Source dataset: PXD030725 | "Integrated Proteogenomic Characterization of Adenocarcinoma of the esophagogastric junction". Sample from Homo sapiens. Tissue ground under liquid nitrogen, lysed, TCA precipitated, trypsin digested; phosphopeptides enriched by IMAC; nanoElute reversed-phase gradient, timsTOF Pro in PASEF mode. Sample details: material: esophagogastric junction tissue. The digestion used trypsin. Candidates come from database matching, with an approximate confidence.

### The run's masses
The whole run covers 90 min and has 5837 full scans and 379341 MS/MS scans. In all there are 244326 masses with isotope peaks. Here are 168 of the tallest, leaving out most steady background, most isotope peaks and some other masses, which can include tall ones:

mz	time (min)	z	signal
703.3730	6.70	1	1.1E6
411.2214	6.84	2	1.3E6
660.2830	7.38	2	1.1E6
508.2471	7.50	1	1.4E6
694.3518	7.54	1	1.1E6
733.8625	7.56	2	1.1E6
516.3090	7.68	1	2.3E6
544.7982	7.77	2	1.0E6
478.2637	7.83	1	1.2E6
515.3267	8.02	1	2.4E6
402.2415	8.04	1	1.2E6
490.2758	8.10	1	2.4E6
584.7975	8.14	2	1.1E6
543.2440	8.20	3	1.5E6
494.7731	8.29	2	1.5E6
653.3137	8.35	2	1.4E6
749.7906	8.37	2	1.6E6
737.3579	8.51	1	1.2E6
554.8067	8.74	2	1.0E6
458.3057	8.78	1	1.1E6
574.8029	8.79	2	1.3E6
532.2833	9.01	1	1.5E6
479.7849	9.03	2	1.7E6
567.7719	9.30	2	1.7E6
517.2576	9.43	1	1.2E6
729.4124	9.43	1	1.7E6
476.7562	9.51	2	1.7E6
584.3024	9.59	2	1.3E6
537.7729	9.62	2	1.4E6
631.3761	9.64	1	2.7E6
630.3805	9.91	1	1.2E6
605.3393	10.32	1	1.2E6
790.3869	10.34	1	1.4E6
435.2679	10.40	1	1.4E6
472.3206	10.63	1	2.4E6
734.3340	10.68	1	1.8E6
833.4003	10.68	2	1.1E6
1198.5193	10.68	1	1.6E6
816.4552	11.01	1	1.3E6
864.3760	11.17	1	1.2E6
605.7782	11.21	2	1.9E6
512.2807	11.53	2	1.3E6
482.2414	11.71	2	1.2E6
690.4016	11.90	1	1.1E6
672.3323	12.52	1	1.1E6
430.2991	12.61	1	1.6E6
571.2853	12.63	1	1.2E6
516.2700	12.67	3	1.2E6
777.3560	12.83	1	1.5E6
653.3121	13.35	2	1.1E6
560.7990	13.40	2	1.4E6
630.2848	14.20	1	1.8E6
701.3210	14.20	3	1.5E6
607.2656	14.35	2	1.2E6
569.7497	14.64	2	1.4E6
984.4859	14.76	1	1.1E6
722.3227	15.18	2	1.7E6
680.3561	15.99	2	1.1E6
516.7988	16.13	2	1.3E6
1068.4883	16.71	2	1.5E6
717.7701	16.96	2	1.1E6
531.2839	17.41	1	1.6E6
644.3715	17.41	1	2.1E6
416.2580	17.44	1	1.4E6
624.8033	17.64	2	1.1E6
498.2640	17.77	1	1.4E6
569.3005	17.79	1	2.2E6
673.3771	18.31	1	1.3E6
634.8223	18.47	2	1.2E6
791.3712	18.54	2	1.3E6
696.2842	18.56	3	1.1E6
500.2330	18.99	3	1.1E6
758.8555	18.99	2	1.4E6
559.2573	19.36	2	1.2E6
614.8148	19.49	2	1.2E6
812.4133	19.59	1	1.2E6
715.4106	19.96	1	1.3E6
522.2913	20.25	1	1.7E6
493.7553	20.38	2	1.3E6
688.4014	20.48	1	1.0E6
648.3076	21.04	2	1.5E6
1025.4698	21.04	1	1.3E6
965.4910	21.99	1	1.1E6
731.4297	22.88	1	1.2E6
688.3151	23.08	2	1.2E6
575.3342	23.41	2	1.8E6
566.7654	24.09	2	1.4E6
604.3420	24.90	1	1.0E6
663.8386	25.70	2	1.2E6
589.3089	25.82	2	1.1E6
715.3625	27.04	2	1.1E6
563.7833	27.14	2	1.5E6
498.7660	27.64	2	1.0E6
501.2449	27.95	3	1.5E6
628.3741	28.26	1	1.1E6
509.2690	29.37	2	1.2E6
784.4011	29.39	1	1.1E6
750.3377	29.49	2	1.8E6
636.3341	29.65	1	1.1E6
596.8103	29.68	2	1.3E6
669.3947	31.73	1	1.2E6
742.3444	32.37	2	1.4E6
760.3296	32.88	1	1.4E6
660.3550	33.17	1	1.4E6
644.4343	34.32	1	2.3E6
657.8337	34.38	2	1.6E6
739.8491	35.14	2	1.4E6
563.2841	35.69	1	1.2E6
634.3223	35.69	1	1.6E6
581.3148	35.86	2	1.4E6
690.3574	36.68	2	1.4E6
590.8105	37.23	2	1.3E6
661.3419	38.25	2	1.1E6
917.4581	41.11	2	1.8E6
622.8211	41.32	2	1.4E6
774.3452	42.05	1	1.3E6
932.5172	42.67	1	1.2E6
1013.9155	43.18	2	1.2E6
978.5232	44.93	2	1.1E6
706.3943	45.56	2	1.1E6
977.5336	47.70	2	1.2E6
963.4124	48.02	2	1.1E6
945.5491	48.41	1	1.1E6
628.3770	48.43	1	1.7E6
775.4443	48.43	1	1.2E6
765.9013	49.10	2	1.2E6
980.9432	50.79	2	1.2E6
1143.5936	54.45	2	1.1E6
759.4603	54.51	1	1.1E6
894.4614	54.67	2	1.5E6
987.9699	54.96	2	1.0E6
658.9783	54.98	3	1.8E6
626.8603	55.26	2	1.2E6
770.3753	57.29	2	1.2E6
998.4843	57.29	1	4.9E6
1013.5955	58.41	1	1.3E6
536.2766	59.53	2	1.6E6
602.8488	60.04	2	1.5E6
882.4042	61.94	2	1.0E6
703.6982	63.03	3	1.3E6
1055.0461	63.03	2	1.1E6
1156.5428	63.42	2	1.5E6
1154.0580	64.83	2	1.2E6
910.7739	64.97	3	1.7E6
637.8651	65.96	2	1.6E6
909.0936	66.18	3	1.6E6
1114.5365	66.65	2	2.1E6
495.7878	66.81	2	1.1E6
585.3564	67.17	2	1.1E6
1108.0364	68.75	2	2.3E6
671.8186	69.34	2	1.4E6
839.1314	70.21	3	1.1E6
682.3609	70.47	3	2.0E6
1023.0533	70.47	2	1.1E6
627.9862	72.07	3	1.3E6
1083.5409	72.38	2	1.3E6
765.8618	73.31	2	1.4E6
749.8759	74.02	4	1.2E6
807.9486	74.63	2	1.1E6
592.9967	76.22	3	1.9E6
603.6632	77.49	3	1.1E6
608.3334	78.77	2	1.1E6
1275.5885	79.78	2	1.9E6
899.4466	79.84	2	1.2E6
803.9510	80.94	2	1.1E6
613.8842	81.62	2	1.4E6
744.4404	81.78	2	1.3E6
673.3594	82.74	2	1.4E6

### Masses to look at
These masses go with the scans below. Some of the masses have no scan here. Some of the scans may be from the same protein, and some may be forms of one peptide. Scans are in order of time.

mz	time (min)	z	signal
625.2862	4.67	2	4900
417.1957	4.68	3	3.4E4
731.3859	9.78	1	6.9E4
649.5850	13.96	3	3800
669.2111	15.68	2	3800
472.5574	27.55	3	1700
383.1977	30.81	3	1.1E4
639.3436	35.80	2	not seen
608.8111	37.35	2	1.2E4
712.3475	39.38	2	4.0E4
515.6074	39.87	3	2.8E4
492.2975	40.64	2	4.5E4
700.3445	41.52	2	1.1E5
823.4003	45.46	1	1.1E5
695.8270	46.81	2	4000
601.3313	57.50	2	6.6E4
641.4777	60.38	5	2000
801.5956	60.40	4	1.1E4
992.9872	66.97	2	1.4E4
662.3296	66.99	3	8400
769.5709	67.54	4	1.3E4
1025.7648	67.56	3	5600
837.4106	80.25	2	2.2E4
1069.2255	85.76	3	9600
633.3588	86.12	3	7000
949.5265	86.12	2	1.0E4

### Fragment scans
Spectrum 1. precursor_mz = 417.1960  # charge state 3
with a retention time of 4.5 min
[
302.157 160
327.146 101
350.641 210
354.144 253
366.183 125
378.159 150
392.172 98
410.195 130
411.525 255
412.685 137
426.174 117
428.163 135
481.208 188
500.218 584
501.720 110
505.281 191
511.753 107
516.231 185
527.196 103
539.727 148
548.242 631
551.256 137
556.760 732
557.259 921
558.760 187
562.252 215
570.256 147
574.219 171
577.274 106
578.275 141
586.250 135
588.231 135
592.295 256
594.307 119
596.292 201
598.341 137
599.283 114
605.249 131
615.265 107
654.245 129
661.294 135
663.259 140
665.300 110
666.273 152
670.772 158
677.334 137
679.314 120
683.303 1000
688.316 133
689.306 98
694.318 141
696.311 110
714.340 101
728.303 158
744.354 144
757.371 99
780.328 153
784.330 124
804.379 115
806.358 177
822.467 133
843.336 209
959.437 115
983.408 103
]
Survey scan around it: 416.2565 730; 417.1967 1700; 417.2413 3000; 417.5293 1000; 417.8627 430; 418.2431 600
Identified fragments: 411.525 is p-NH3³⁺; 412.685 is b6²⁺; 481.208 is b7²⁺; 500.218 is y7²⁺; 548.242 is y8-NH3²⁺; 556.760 is y8²⁺; 557.259 is y8²⁺ 13C; 574.219 is int(C[+57.0215]RPC[+57.0215]); 586.250 is y4; 666.273 is y5-NH3; 683.303 is y5; 806.358 is b6-H2O
Candidate sequences:
  HLC[+57.0215]RPC[+57.0215]HNR [0.99]

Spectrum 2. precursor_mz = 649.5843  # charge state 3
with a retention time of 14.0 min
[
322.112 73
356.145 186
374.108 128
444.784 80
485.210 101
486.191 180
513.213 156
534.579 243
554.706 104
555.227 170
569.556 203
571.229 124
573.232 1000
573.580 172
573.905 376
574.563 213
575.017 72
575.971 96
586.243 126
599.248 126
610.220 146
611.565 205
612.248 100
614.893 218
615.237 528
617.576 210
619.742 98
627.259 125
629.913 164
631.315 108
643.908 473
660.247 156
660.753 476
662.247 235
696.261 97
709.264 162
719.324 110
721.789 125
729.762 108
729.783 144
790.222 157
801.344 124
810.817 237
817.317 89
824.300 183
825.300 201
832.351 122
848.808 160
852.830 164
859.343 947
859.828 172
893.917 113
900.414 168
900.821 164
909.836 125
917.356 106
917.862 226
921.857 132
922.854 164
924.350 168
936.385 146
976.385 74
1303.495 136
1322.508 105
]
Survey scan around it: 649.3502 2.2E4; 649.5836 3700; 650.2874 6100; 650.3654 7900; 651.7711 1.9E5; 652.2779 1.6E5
Identified fragments: 486.191 is y8²⁺; 573.232 is y14³⁺; 610.220 is b5-NH3; 619.742 is b10²⁺; 627.259 is b5; 643.908 is p-NH3³⁺; 660.753 is y11²⁺; 709.264 is y6; 810.817 is y13²⁺; 824.300 is y7; 859.343 is y14²⁺; 900.821 is b15²⁺; 976.385 is b8; 1303.495 is y11-NH3
Candidate sequences:
  NDPYHPDHFN[+0.9840]C[+57.0215]ANC[+57.0215]GK [0.85]
  something unlisted [0.15]

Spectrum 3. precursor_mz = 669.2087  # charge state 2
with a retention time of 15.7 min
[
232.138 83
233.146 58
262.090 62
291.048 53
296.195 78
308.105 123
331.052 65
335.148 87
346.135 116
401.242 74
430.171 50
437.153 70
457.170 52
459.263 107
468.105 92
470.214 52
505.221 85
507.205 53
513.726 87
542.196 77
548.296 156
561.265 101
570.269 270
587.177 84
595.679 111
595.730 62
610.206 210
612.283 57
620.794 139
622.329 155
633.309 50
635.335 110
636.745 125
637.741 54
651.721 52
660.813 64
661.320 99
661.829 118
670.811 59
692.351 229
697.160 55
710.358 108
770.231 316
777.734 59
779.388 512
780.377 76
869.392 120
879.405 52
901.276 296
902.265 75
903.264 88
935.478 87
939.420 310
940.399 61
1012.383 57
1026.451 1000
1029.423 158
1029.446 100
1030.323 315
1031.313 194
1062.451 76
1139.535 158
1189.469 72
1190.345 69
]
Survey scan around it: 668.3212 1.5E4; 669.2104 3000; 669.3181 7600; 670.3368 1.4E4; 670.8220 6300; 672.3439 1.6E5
Identified fragments: 308.105 is b2; 335.148 is y2; 437.153 is b3; 587.177 is y8-NH3²⁺; 595.679 is y8²⁺; 610.206 is y4; 770.231 is y5; 901.276 is y6; 1030.323 is y7; 1190.345 is y8
Candidate sequences:
  FC[+57.0215]EMC[+57.0215]C[+57.0215]DC[+57.0215]R [0.99]
Further peaks fit a co-eluting peptide: M[+15.9949]C[+57.0215]C[+57.0215]C[+57.0215]SYNIGR (2+, m/z 668.74): 232.138 is y2; 459.263 is y4; 468.105 is b3; 622.329 is y5; 869.392 is y7; 1029.423 is y8

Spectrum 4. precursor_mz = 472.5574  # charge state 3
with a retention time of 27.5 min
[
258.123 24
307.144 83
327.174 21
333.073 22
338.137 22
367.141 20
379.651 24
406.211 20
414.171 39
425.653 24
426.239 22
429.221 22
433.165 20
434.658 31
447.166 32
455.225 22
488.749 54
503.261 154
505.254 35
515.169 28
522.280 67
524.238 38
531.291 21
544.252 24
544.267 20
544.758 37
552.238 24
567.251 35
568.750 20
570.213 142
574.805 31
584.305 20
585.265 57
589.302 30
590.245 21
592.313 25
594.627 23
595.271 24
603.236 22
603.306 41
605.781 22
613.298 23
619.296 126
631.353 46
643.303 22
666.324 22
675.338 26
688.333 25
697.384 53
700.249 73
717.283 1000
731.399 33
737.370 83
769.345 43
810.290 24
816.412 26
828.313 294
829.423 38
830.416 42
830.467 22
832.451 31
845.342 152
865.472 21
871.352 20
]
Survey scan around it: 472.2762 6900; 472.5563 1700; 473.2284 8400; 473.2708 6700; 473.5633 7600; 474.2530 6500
Identified fragments: 307.144 is y2; 406.211 is y3; 503.261 is y4; 585.265 is y9²⁺; 631.353 is y5; 829.423 is y7-CH4SO
Candidate sequences:
  FVEFDM[+15.9949]KPVC[+57.0215]K [0.90]

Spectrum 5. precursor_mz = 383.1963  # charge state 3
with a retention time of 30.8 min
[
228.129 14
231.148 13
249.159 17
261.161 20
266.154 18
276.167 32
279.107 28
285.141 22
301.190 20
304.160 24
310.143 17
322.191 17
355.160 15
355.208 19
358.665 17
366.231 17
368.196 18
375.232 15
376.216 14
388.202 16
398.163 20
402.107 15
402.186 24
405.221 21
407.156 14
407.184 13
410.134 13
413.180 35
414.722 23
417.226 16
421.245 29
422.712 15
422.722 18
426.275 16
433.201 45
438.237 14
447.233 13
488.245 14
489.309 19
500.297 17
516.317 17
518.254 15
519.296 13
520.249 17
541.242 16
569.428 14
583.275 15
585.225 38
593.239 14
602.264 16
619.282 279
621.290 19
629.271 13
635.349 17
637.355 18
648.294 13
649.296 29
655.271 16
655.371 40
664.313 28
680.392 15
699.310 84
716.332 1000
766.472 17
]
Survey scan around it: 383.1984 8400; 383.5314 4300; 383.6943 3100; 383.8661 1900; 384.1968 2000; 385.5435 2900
Identified fragments: 276.167 is a3; 304.160 is b3; 310.143 is y4²⁺; 358.665 is y5²⁺; 413.180 is int(PWE); 422.712 is y6²⁺; 422.722 is b7²⁺; 433.201 is y3; 602.264 is y4-NH3; 619.282 is y4; 699.310 is y5-NH3; 716.332 is y5
Candidate sequences:
  GVFKPWEER [0.98]

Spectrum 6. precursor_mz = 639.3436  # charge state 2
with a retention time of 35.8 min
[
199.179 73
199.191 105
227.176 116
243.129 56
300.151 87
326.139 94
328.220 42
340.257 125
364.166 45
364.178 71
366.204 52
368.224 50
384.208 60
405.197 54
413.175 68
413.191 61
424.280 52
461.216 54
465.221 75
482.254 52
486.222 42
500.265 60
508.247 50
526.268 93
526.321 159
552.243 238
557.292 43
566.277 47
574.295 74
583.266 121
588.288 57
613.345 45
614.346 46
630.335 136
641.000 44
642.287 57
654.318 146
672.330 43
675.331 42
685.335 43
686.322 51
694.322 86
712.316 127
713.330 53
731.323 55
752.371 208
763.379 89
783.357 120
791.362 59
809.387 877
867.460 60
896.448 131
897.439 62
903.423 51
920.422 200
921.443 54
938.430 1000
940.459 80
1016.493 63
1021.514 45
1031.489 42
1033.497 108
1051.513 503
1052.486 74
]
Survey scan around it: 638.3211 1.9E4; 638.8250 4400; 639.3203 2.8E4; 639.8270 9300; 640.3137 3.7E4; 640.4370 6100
Identified fragments: 199.179 is a2; 227.176 is b2; 340.257 is b3; 364.178 is y3; 405.197 is y8²⁺; 413.175 is int(SSTH); 465.221 is y4; 526.268 is y10²⁺; 526.321 is b5; 552.243 is y5; 630.335 is p-H2O²⁺; 752.371 is y7; 809.387 is y8; 920.422 is y9-H2O; 938.430 is y9; 1033.497 is y10-H2O; 1051.513 is y10
Candidate sequences:
  LLLEGISSTHAH [0.99]

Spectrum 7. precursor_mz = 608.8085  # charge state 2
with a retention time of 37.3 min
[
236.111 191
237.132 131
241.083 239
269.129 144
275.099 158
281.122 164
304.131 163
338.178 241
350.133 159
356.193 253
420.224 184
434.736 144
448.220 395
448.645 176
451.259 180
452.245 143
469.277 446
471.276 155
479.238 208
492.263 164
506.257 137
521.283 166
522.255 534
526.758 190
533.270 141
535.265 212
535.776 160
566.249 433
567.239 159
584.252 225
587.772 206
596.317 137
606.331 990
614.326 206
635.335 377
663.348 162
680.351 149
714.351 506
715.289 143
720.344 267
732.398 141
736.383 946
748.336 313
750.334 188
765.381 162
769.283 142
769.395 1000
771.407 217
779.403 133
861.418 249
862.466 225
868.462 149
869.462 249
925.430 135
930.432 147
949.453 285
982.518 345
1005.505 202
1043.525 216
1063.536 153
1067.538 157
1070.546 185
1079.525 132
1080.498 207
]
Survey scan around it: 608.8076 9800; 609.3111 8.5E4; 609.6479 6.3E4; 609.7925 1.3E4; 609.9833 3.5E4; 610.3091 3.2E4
Identified fragments: 338.178 is y3-H2O; 356.193 is y3; 420.224 is a4; 434.736 is y7²⁺; 448.220 is b4; 451.259 is y4-H2O; 469.277 is y4; 526.758 is y9-NH3²⁺; 535.265 is y9²⁺; 606.331 is y5; 720.344 is a6; 748.336 is b6; 769.395 is y6; 861.418 is b7; 868.462 is y7; 930.432 is b8-H2O; 982.518 is y8; 1043.525 is b9-H2O
Candidate sequences:
  FSNVYHLSIH [0.99]

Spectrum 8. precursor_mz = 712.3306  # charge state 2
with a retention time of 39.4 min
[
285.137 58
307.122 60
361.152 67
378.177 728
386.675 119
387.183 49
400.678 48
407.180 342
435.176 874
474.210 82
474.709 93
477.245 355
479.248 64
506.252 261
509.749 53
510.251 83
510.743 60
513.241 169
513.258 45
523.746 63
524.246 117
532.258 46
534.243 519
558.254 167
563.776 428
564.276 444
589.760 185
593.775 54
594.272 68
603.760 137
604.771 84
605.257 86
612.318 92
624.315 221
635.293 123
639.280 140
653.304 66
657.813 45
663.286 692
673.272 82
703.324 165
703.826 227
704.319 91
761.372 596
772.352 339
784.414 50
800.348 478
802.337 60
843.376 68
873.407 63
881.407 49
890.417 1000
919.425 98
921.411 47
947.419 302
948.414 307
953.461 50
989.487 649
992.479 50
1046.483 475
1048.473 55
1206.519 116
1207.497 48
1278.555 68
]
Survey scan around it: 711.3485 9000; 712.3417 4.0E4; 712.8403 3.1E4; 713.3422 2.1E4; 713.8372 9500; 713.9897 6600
Identified fragments: 285.137 is int(HF); 361.152 is y3-NH3; 378.177 is y3; 400.678 is b6²⁺; 407.180 is a3; 435.176 is b3; 474.210 is b7²⁺; 474.709 is b7²⁺ 13C; 477.245 is y4; 506.252 is a4; 513.241 is int(VEHF); 523.746 is b8²⁺; 534.243 is b4; 563.776 is y9²⁺; 564.276 is y9²⁺ 13C; 603.760 is b9²⁺; 624.315 is y5; 635.293 is a5; 639.280 is b10²⁺; 663.286 is b5; 703.324 is p-H2O²⁺; 703.826 is p-NH3²⁺; 761.372 is y6; 772.352 is a6; 800.348 is b6; 890.417 is y7; 919.425 is a7; 947.419 is b7; 948.414 is b7 13C; 989.487 is y8; 1046.483 is b8; 1206.519 is b9
Candidate sequences:
  [-17.0265]-QWHVEHFVC[+57.0215]AK [0.99]

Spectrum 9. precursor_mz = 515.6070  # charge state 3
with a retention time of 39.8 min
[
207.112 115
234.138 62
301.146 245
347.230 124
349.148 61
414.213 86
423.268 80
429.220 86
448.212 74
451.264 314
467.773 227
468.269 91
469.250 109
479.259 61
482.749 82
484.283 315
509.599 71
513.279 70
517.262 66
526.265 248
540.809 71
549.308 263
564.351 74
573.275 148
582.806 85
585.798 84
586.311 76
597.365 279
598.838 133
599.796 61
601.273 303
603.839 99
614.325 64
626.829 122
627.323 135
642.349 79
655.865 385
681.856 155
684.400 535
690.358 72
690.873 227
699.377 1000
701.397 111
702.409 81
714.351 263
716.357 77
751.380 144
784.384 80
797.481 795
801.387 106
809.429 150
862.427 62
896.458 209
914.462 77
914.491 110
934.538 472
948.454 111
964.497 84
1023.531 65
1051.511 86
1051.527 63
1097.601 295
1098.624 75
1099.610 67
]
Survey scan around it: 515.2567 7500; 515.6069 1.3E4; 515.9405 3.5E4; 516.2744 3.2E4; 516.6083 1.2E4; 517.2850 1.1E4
Compared with scan 7, this peptide measures about 328.20 Da heavier. Recurring here: that scan's b4. Shifted by that mass, divided by the ion's charge: scan 7's y3 to 684.400 (y6 here), y4 to 797.481 (y7 here), y5 to 934.538 (y8 here), y6 to 1097.601 (y9 here), y7²⁺ to 598.838 (y10²⁺ here).
Identified fragments: 207.112 is a2; 301.146 is int(SNV); 347.230 is y3; 349.148 is b3; 414.213 is int(YHL); 448.212 is b4; 451.264 is int(HLSI); 467.773 is y8²⁺; 484.283 is y4; 509.599 is p-H2O³⁺; 513.279 is int(VYHL); 549.308 is y9²⁺; 597.365 is y5; 598.838 is y10²⁺; 599.796 is b10²⁺; 655.865 is y11²⁺; 684.400 is y6; 690.358 is y12-H2O²⁺; 690.873 is y12-NH3²⁺; 699.377 is y12²⁺; 797.481 is y7; 934.538 is y8; 948.454 is b8; 1097.601 is y9
Candidate sequences:
  FSNVYHLSIHISK [0.99]

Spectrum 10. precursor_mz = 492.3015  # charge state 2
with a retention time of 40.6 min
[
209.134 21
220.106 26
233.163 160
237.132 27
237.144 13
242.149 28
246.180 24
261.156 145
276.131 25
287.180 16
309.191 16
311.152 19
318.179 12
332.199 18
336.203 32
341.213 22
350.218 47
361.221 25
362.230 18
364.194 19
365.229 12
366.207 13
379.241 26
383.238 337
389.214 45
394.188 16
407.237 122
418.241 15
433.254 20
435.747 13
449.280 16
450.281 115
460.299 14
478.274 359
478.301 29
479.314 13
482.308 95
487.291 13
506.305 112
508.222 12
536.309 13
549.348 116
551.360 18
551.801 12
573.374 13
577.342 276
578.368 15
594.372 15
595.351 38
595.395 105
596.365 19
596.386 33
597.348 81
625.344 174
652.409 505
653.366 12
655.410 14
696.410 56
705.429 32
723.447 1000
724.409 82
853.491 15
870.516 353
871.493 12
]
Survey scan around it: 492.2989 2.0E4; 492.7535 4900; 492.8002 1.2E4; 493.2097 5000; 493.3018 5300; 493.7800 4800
Identified fragments: 233.163 is a2; 237.132 is int(VH); 242.149 is int(AGL); 246.180 is y2; 261.156 is b2; 276.131 is int(FAG); 332.199 is b3; 336.203 is int(VHV); 341.213 is int(AGLV); 350.218 is int(LVH); 361.221 is a4; 362.230 is y7²⁺; 365.229 is y3-H2O; 366.207 is y3-NH3; 383.238 is y3; 389.214 is b4; 407.237 is int(GLVH); 482.308 is y4; 578.368 is y5-NH3; 595.395 is y5; 652.409 is y6; 723.447 is y7; 853.491 is y8-NH3; 870.516 is y8
Candidate sequences:
  LFAGLVHVK [0.99]

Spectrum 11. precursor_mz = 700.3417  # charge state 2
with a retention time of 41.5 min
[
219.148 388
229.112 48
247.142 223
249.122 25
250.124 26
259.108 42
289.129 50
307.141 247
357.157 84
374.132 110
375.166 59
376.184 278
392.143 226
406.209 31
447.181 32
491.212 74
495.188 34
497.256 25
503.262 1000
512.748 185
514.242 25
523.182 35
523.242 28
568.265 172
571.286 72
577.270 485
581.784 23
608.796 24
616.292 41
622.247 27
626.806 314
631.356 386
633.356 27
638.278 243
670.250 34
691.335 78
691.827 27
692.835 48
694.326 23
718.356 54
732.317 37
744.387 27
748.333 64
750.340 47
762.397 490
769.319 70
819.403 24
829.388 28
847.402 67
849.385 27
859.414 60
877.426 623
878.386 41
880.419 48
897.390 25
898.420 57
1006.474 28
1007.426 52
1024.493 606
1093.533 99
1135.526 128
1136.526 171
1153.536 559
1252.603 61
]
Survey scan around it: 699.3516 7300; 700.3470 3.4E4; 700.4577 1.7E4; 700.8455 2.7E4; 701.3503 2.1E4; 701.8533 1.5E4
Compared with scan 4, the neutral mass is about 15.98 Da lighter. Recurring here: scan 4's y2, y3, y4 and y5. Shifted by that mass, divided by the ion's charge: scan 4's y9²⁺ to 577.270.
Identified fragments: 219.148 is a2; 247.142 is b2; 289.129 is y2-H2O; 307.141 is y2; 357.157 is int(PVC[+57.0215]); 374.132 is int(EFD-H2O); 375.166 is int(DMK); 376.184 is b3; 392.143 is int(EFD); 406.209 is y3; 491.212 is int(VEFD); 503.262 is y4; 512.748 is y8²⁺; 523.182 is int(EFDM); 568.265 is y9-H2O²⁺; 577.270 is y9²⁺; 626.806 is y10²⁺; 631.356 is y5; 638.278 is b5; 691.335 is p-H2O²⁺; 691.827 is p-NH3²⁺; 762.397 is y6; 769.319 is b6; 859.414 is y7-H2O; 877.426 is y7; 1006.474 is y8-H2O; 1024.493 is y8; 1093.533 is b9; 1135.526 is y9-H2O; 1136.526 is y9-H2O 13C; 1153.536 is y9; 1252.603 is y10
Candidate sequences:
  FVEFDMKPVC[+57.0215]K [0.99]

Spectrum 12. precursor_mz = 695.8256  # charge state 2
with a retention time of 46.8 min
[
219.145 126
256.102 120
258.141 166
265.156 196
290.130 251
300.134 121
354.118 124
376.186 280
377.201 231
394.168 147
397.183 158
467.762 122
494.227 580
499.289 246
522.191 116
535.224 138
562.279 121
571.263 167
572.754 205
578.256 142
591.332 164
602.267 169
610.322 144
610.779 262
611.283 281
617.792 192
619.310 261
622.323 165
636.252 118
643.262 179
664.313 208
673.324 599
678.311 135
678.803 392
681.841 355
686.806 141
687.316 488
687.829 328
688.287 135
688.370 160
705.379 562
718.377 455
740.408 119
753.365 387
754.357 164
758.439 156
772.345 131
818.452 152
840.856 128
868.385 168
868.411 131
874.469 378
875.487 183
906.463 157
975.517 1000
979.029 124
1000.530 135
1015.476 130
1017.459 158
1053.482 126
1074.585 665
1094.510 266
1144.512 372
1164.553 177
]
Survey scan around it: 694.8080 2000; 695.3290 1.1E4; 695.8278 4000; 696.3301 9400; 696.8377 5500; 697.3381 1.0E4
Against scan 11, the neutral mass is about 9.03 Da lighter. The peaks in common include that scan's b3. Shifted by that mass: scan 11's y4 to 494.227, y5 to 622.323, y6 to 753.365, y7 to 868.385, y9 to 1144.512.
Identified fragments: 219.145 is a2; 376.186 is b3; 494.227 is y4; 572.754 is y9²⁺; 622.323 is y5; 686.806 is p-H2O²⁺; 687.316 is p-NH3²⁺; 753.365 is y6; 868.385 is y7; 1144.512 is y9
Candidate sequences:
  FVEFDMKPVC[+47.9847]K [0.70]
  something unlisted [0.30]

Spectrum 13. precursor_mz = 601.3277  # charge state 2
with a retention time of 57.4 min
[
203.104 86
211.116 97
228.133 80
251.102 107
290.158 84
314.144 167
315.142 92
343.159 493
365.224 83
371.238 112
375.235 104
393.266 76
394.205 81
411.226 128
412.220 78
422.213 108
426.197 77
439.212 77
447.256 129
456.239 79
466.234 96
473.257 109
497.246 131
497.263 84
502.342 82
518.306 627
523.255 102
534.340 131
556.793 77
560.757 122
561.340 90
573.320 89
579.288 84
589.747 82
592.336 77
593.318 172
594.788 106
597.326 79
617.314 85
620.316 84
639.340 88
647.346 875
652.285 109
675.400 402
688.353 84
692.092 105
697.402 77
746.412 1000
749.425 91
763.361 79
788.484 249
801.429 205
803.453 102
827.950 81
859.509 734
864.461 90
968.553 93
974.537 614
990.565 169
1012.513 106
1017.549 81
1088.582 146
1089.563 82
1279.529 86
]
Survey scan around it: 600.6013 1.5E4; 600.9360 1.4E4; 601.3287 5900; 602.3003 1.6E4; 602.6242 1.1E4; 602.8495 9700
Identified fragments: 228.133 is b2; 343.159 is b3; 371.238 is y3; 439.212 is b4-NH3; 456.239 is b4; 518.306 is y4; 592.336 is p-H2O²⁺; 647.346 is y5; 746.412 is y6; 859.509 is y7; 974.537 is y8; 1088.582 is y9
Candidate sequences:
  INDLVEFPVR [0.99]

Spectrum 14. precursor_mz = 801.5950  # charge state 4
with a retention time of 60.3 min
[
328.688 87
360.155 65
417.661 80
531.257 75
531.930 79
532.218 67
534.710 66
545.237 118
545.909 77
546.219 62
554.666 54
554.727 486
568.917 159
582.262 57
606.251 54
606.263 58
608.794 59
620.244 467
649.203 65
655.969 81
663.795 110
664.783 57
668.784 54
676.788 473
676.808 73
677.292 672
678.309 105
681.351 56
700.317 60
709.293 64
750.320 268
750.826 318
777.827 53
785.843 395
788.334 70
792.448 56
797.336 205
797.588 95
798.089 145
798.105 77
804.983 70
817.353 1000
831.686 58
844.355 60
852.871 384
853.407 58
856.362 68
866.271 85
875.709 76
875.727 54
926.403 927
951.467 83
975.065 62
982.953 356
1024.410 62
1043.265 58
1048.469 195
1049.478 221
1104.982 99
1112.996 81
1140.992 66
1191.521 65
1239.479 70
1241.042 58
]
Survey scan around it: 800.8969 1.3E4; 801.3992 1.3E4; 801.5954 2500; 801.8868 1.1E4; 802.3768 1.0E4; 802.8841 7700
Identified fragments: 531.257 is y9-H2O²⁺; 545.237 is y13³⁺; 546.219 is b8-NH3²⁺; 554.727 is b8²⁺; 568.917 is y14³⁺; 608.794 is y10²⁺; 620.244 is b9²⁺; 676.788 is b10²⁺; 677.292 is b10²⁺ 13C; 750.320 is b11²⁺; 750.826 is b11²⁺ 13C; 785.843 is b12²⁺; 797.336 is p-NH3⁴⁺; 797.588 is p-NH3⁴⁺ 13C; 804.983 is b18³⁺; 817.353 is y13²⁺; 844.355 is y14-NH3²⁺; 852.871 is y14²⁺; 926.403 is y15²⁺; 951.467 is y8; 982.953 is y16²⁺; 1048.469 is y17²⁺; 1239.479 is b9
Candidate sequences:
  KYC[+57.0215]EHDFQMLFAPC[+57.0215]C[+57.0215]HQC[+57.0215]GEFIIGR [0.90]

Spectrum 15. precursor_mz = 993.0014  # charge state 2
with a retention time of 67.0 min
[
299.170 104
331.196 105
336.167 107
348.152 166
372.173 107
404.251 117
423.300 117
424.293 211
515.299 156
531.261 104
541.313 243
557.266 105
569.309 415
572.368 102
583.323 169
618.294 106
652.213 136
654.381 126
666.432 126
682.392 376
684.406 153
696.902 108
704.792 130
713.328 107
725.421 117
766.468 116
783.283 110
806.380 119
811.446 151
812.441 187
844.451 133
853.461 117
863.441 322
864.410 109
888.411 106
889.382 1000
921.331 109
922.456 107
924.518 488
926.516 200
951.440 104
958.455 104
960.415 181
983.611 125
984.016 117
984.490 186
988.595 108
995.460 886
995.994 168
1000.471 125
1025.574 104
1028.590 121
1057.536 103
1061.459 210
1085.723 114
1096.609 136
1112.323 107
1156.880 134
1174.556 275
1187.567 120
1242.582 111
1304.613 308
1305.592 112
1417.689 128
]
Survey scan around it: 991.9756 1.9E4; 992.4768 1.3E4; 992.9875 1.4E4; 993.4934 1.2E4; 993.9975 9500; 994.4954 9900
Identified fragments: 541.313 is a5; 569.309 is b5; 682.392 is b6; 811.446 is b7; 863.441 is y16²⁺; 889.382 is y8; 924.518 is b8; 960.415 is y9; 984.490 is p-NH3²⁺; 1025.574 is b9; 1061.459 is y10; 1096.609 is b10; 1174.556 is y11
Candidate sequences:
  VC[+57.0215]PVLIELTAPDSNDDVK [0.90]

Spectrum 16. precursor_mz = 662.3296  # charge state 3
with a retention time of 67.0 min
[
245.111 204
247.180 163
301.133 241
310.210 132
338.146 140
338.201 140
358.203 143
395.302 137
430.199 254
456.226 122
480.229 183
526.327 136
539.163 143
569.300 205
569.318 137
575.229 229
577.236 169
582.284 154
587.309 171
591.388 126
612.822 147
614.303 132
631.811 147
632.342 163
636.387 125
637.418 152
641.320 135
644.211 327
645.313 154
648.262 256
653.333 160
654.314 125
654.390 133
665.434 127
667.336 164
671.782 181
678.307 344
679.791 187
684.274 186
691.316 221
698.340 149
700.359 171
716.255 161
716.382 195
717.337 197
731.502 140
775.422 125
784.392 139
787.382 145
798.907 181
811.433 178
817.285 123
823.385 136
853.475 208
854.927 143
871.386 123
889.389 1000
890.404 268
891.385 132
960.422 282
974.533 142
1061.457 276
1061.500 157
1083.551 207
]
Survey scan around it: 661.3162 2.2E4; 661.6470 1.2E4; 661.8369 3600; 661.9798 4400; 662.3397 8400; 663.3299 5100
Same neutral mass as scan 15, at another charge and at about the same time. Recurring here: scan 15's b5, b7, y8, y9 and y10.
Identified fragments: 456.226 is b4; 569.318 is b5; 811.433 is b7; 854.927 is y16-NH3²⁺; 871.386 is y8-H2O; 889.389 is y8; 960.422 is y9; 1061.457 is y10
Candidate sequences:
  VC[+57.0215]PVLIELTAPDSNDDVK [0.90]

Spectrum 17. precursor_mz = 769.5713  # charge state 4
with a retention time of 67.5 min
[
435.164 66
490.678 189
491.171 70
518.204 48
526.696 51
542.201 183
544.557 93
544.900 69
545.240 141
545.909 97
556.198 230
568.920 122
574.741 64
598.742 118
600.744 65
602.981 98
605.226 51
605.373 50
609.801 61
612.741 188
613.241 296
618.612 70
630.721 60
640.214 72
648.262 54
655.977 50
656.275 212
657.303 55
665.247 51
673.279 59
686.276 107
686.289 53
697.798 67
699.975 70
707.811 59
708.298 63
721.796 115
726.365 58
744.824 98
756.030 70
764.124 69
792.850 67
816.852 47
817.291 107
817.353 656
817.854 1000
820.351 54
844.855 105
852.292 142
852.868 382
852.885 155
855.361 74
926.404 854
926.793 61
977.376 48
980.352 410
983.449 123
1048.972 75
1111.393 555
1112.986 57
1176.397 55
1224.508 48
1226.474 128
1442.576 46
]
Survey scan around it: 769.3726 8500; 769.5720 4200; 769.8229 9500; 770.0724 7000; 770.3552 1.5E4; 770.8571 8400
Against scan 14, the neutral mass is about 128.09 Da lighter. Recurring here: scan 14's y13²⁺, y13³⁺, y14²⁺, y14³⁺ and y15²⁺. Moved by the same mass, divided by the ion's charge: scan 14's b8²⁺ to 490.678 (b7²⁺ here), b9 to 1111.393 (b8 here), b9²⁺ to 556.198 (b8²⁺ here), b10²⁺ to 612.741 (b9²⁺ here), b11²⁺ to 686.276 (b10²⁺ here).
Identified fragments: 490.678 is b7²⁺; 545.240 is y13³⁺; 556.198 is b8²⁺; 568.920 is y14³⁺; 605.373 is y5; 612.741 is b9²⁺; 686.276 is b10²⁺; 721.796 is b11²⁺; 817.353 is y13²⁺; 817.854 is y13²⁺ 13C; 852.292 is b6; 852.868 is y14²⁺; 926.404 is y15²⁺; 980.352 is b7; 1111.393 is b8; 1442.576 is b11
Candidate sequences:
  YC[+57.0215]EHDFQMLFAPC[+57.0215]C[+57.0215]HQC[+57.0215]GEFIIGR [0.90]

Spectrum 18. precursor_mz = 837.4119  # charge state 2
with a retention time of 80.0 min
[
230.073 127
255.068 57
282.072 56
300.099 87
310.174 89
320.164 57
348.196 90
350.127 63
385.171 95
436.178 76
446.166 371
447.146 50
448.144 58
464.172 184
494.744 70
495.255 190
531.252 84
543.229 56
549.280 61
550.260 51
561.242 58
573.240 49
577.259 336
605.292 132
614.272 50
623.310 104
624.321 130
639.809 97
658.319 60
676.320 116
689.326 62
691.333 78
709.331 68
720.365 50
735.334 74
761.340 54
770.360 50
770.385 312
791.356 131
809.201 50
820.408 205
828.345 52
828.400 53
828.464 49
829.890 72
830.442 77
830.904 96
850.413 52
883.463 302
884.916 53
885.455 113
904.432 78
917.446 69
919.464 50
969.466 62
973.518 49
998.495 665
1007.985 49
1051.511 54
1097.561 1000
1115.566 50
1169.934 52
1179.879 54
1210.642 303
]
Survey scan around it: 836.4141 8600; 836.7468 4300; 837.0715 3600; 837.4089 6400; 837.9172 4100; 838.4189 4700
Identified fragments: 230.073 is b2; 310.174 is y2; 436.178 is a4; 446.166 is b4-H2O; 447.146 is b4-NH3; 464.172 is b4; 495.255 is y4; 549.280 is y9²⁺; 577.259 is b5; 623.310 is y5; 658.319 is b6-H2O; 676.320 is b6; 770.385 is y6; 791.356 is b7; 828.400 is p-H2O²⁺; 883.463 is y7; 904.432 is b8; 998.495 is y8; 1051.511 is b9; 1097.561 is y9; 1210.642 is y10
Candidate sequences:
  NDSFIVDLFQGQYK [0.99]

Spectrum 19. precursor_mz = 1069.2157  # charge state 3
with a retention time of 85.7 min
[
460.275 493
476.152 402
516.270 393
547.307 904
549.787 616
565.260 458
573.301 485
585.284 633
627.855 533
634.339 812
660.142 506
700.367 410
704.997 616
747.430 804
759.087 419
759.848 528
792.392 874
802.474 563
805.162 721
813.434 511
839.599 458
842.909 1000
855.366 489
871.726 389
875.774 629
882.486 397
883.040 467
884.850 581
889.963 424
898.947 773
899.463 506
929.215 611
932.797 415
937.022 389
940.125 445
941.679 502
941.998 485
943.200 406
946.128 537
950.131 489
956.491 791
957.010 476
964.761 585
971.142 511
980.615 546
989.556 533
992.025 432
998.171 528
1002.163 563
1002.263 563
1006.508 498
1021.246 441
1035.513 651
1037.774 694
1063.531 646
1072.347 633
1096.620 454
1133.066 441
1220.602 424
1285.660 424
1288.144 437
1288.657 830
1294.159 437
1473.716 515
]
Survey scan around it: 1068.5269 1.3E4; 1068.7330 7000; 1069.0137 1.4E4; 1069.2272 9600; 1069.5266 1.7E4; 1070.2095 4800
Identified fragments: 460.275 is y4; 547.307 is y5; 634.339 is y6; 747.430 is y7; 898.947 is b17²⁺; 989.556 is y9; 1035.513 is b19²⁺; 1063.531 is p-NH3³⁺
Candidate sequences:
  VFLPSHSLDTVSPSDTLLC[+57.0215]FELLSSELAK [0.90]

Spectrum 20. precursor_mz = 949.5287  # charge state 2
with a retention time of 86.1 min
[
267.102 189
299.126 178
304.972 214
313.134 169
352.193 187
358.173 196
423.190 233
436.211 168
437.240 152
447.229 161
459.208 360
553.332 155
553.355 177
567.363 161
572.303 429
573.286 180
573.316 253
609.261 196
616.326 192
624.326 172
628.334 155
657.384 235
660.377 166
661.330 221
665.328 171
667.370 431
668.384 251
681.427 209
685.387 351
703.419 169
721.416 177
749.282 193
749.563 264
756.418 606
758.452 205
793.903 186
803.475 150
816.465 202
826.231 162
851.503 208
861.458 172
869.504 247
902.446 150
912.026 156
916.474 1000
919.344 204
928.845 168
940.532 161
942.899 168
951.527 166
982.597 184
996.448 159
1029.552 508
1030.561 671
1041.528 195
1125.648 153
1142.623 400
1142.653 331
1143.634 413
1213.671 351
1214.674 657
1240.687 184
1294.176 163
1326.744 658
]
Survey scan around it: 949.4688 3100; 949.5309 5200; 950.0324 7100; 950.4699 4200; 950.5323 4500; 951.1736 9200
Identified fragments: 358.173 is int(SQAA); 572.303 is b6; 667.370 is b7-H2O; 685.387 is b7; 756.418 is b8; 851.503 is b9-H2O; 869.504 is b9; 916.474 is y7; 940.532 is p-H2O²⁺; 982.597 is b10; 1029.552 is y8; 1142.653 is y9; 1213.671 is y10; 1326.744 is y11
Candidate sequences:
  TSQAALLALLEQELIER [0.90]

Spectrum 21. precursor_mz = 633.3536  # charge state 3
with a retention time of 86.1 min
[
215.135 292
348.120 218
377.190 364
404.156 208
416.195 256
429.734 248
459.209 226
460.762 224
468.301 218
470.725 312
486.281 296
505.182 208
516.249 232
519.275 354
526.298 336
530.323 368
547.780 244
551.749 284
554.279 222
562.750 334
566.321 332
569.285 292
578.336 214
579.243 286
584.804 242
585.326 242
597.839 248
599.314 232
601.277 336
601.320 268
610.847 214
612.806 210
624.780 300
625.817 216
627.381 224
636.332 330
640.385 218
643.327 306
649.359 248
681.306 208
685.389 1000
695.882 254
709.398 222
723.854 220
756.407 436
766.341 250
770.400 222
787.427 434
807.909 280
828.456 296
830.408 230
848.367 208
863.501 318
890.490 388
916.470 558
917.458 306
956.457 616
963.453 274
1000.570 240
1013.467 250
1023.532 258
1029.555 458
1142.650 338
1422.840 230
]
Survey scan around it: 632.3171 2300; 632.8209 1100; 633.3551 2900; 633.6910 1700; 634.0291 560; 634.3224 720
Same neutral mass as scan 20, in a different charge state and at about the same time. Shared peaks include that scan's b7, y7, y8 and y9.
Identified fragments: 530.323 is y4; 685.389 is b7; 770.400 is y6-NH3; 787.427 is y6; 890.490 is y16-NH3²⁺; 916.470 is y7; 1029.555 is y8; 1142.650 is y9; 1422.840 is y12-NH3
Candidate sequences:
  TSQAALLALLEQELIER [0.90]

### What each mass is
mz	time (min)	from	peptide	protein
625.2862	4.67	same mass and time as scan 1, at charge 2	HLC[+57.0215]RPC[+57.0215]HNR	LIMS1 (or a close relative)
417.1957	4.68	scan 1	HLC[+57.0215]RPC[+57.0215]HNR	LIMS1 (or a close relative)
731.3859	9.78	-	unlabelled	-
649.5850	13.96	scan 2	NDPYHPDHFN[+0.9840]C[+57.0215]ANC[+57.0215]GK	LIMS1
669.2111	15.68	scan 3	FC[+57.0215]EMC[+57.0215]C[+57.0215]DC[+57.0215]R	PPP4R1
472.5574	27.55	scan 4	FVEFDM[+15.9949]KPVC[+57.0215]K	LIMS1 (or a close relative)
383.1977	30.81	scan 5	GVFKPWEER	PITHD1
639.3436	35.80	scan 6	LLLEGISSTHAH	SH3GLB1
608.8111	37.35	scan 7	FSNVYHLSIH	PITHD1
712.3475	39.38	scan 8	[-17.0265]-QWHVEHFVC[+57.0215]AK	LIMS1 (or a close relative)
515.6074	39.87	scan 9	FSNVYHLSIHISK	PITHD1
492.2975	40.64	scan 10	LFAGLVHVK	CRYL1
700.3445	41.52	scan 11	FVEFDMKPVC[+57.0215]K	LIMS1 (or a close relative)
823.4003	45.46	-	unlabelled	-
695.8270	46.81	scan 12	FVEFDMKPVC[+47.9847]K (uncertain)	LIMS1 (or a close relative), if the peptide is right
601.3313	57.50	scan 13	INDLVEFPVR	USP19
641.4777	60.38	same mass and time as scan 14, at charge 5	KYC[+57.0215]EHDFQMLFAPC[+57.0215]C[+57.0215]HQC[+57.0215]GEFIIGR	LIMS1 (or a close relative)
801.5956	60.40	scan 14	KYC[+57.0215]EHDFQMLFAPC[+57.0215]C[+57.0215]HQC[+57.0215]GEFIIGR	LIMS1 (or a close relative)
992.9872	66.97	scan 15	VC[+57.0215]PVLIELTAPDSNDDVK	PPP4R1
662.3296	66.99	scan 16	VC[+57.0215]PVLIELTAPDSNDDVK	PPP4R1
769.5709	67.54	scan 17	YC[+57.0215]EHDFQMLFAPC[+57.0215]C[+57.0215]HQC[+57.0215]GEFIIGR	LIMS1 (or a close relative)
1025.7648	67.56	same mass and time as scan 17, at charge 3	YC[+57.0215]EHDFQMLFAPC[+57.0215]C[+57.0215]HQC[+57.0215]GEFIIGR	LIMS1 (or a close relative)
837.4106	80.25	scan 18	NDSFIVDLFQGQYK	USP19
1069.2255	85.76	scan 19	VFLPSHSLDTVSPSDTLLC[+57.0215]FELLSSELAK	USP19
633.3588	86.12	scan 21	TSQAALLALLEQELIER	PPP4R1
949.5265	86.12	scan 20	TSQAALLALLEQELIER	PPP4R1

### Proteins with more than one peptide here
- Scans 1, 2, 4, 8, 11, 14 and 17: 6 peptides of LIM and senescent cell antigen-like-containing domain protein 1 (LIMS1, P48059). These scans cover residues 57-81, 116-124, 151-166, 211-221 and 291-301 of its 325 residues. 5 of the peptides could also come from a close relative. Scan 12 may belong here too.
- Scans 3, 15, 16, 20 and 21: 3 peptides of Serine/threonine-protein phosphatase 4 regulatory subunit 1 (PPP4R1, Q8TF05). These scans cover residues 150-166, 173-190 and 217-225 of its 950 residues.
- Scans 5, 7 and 9: 3 peptides of PITH domain-containing protein 1 (PITHD1, Q9GZP4). These scans cover residues 53-61 and 146-158 of its 211 residues.
- Scans 13, 18 and 19: 3 peptides of Ubiquitin carboxyl-terminal hydrolase 19 (USP19, O94966). These scans cover residues 638-651, 741-769 and 1121-1130 of its 1318 residues.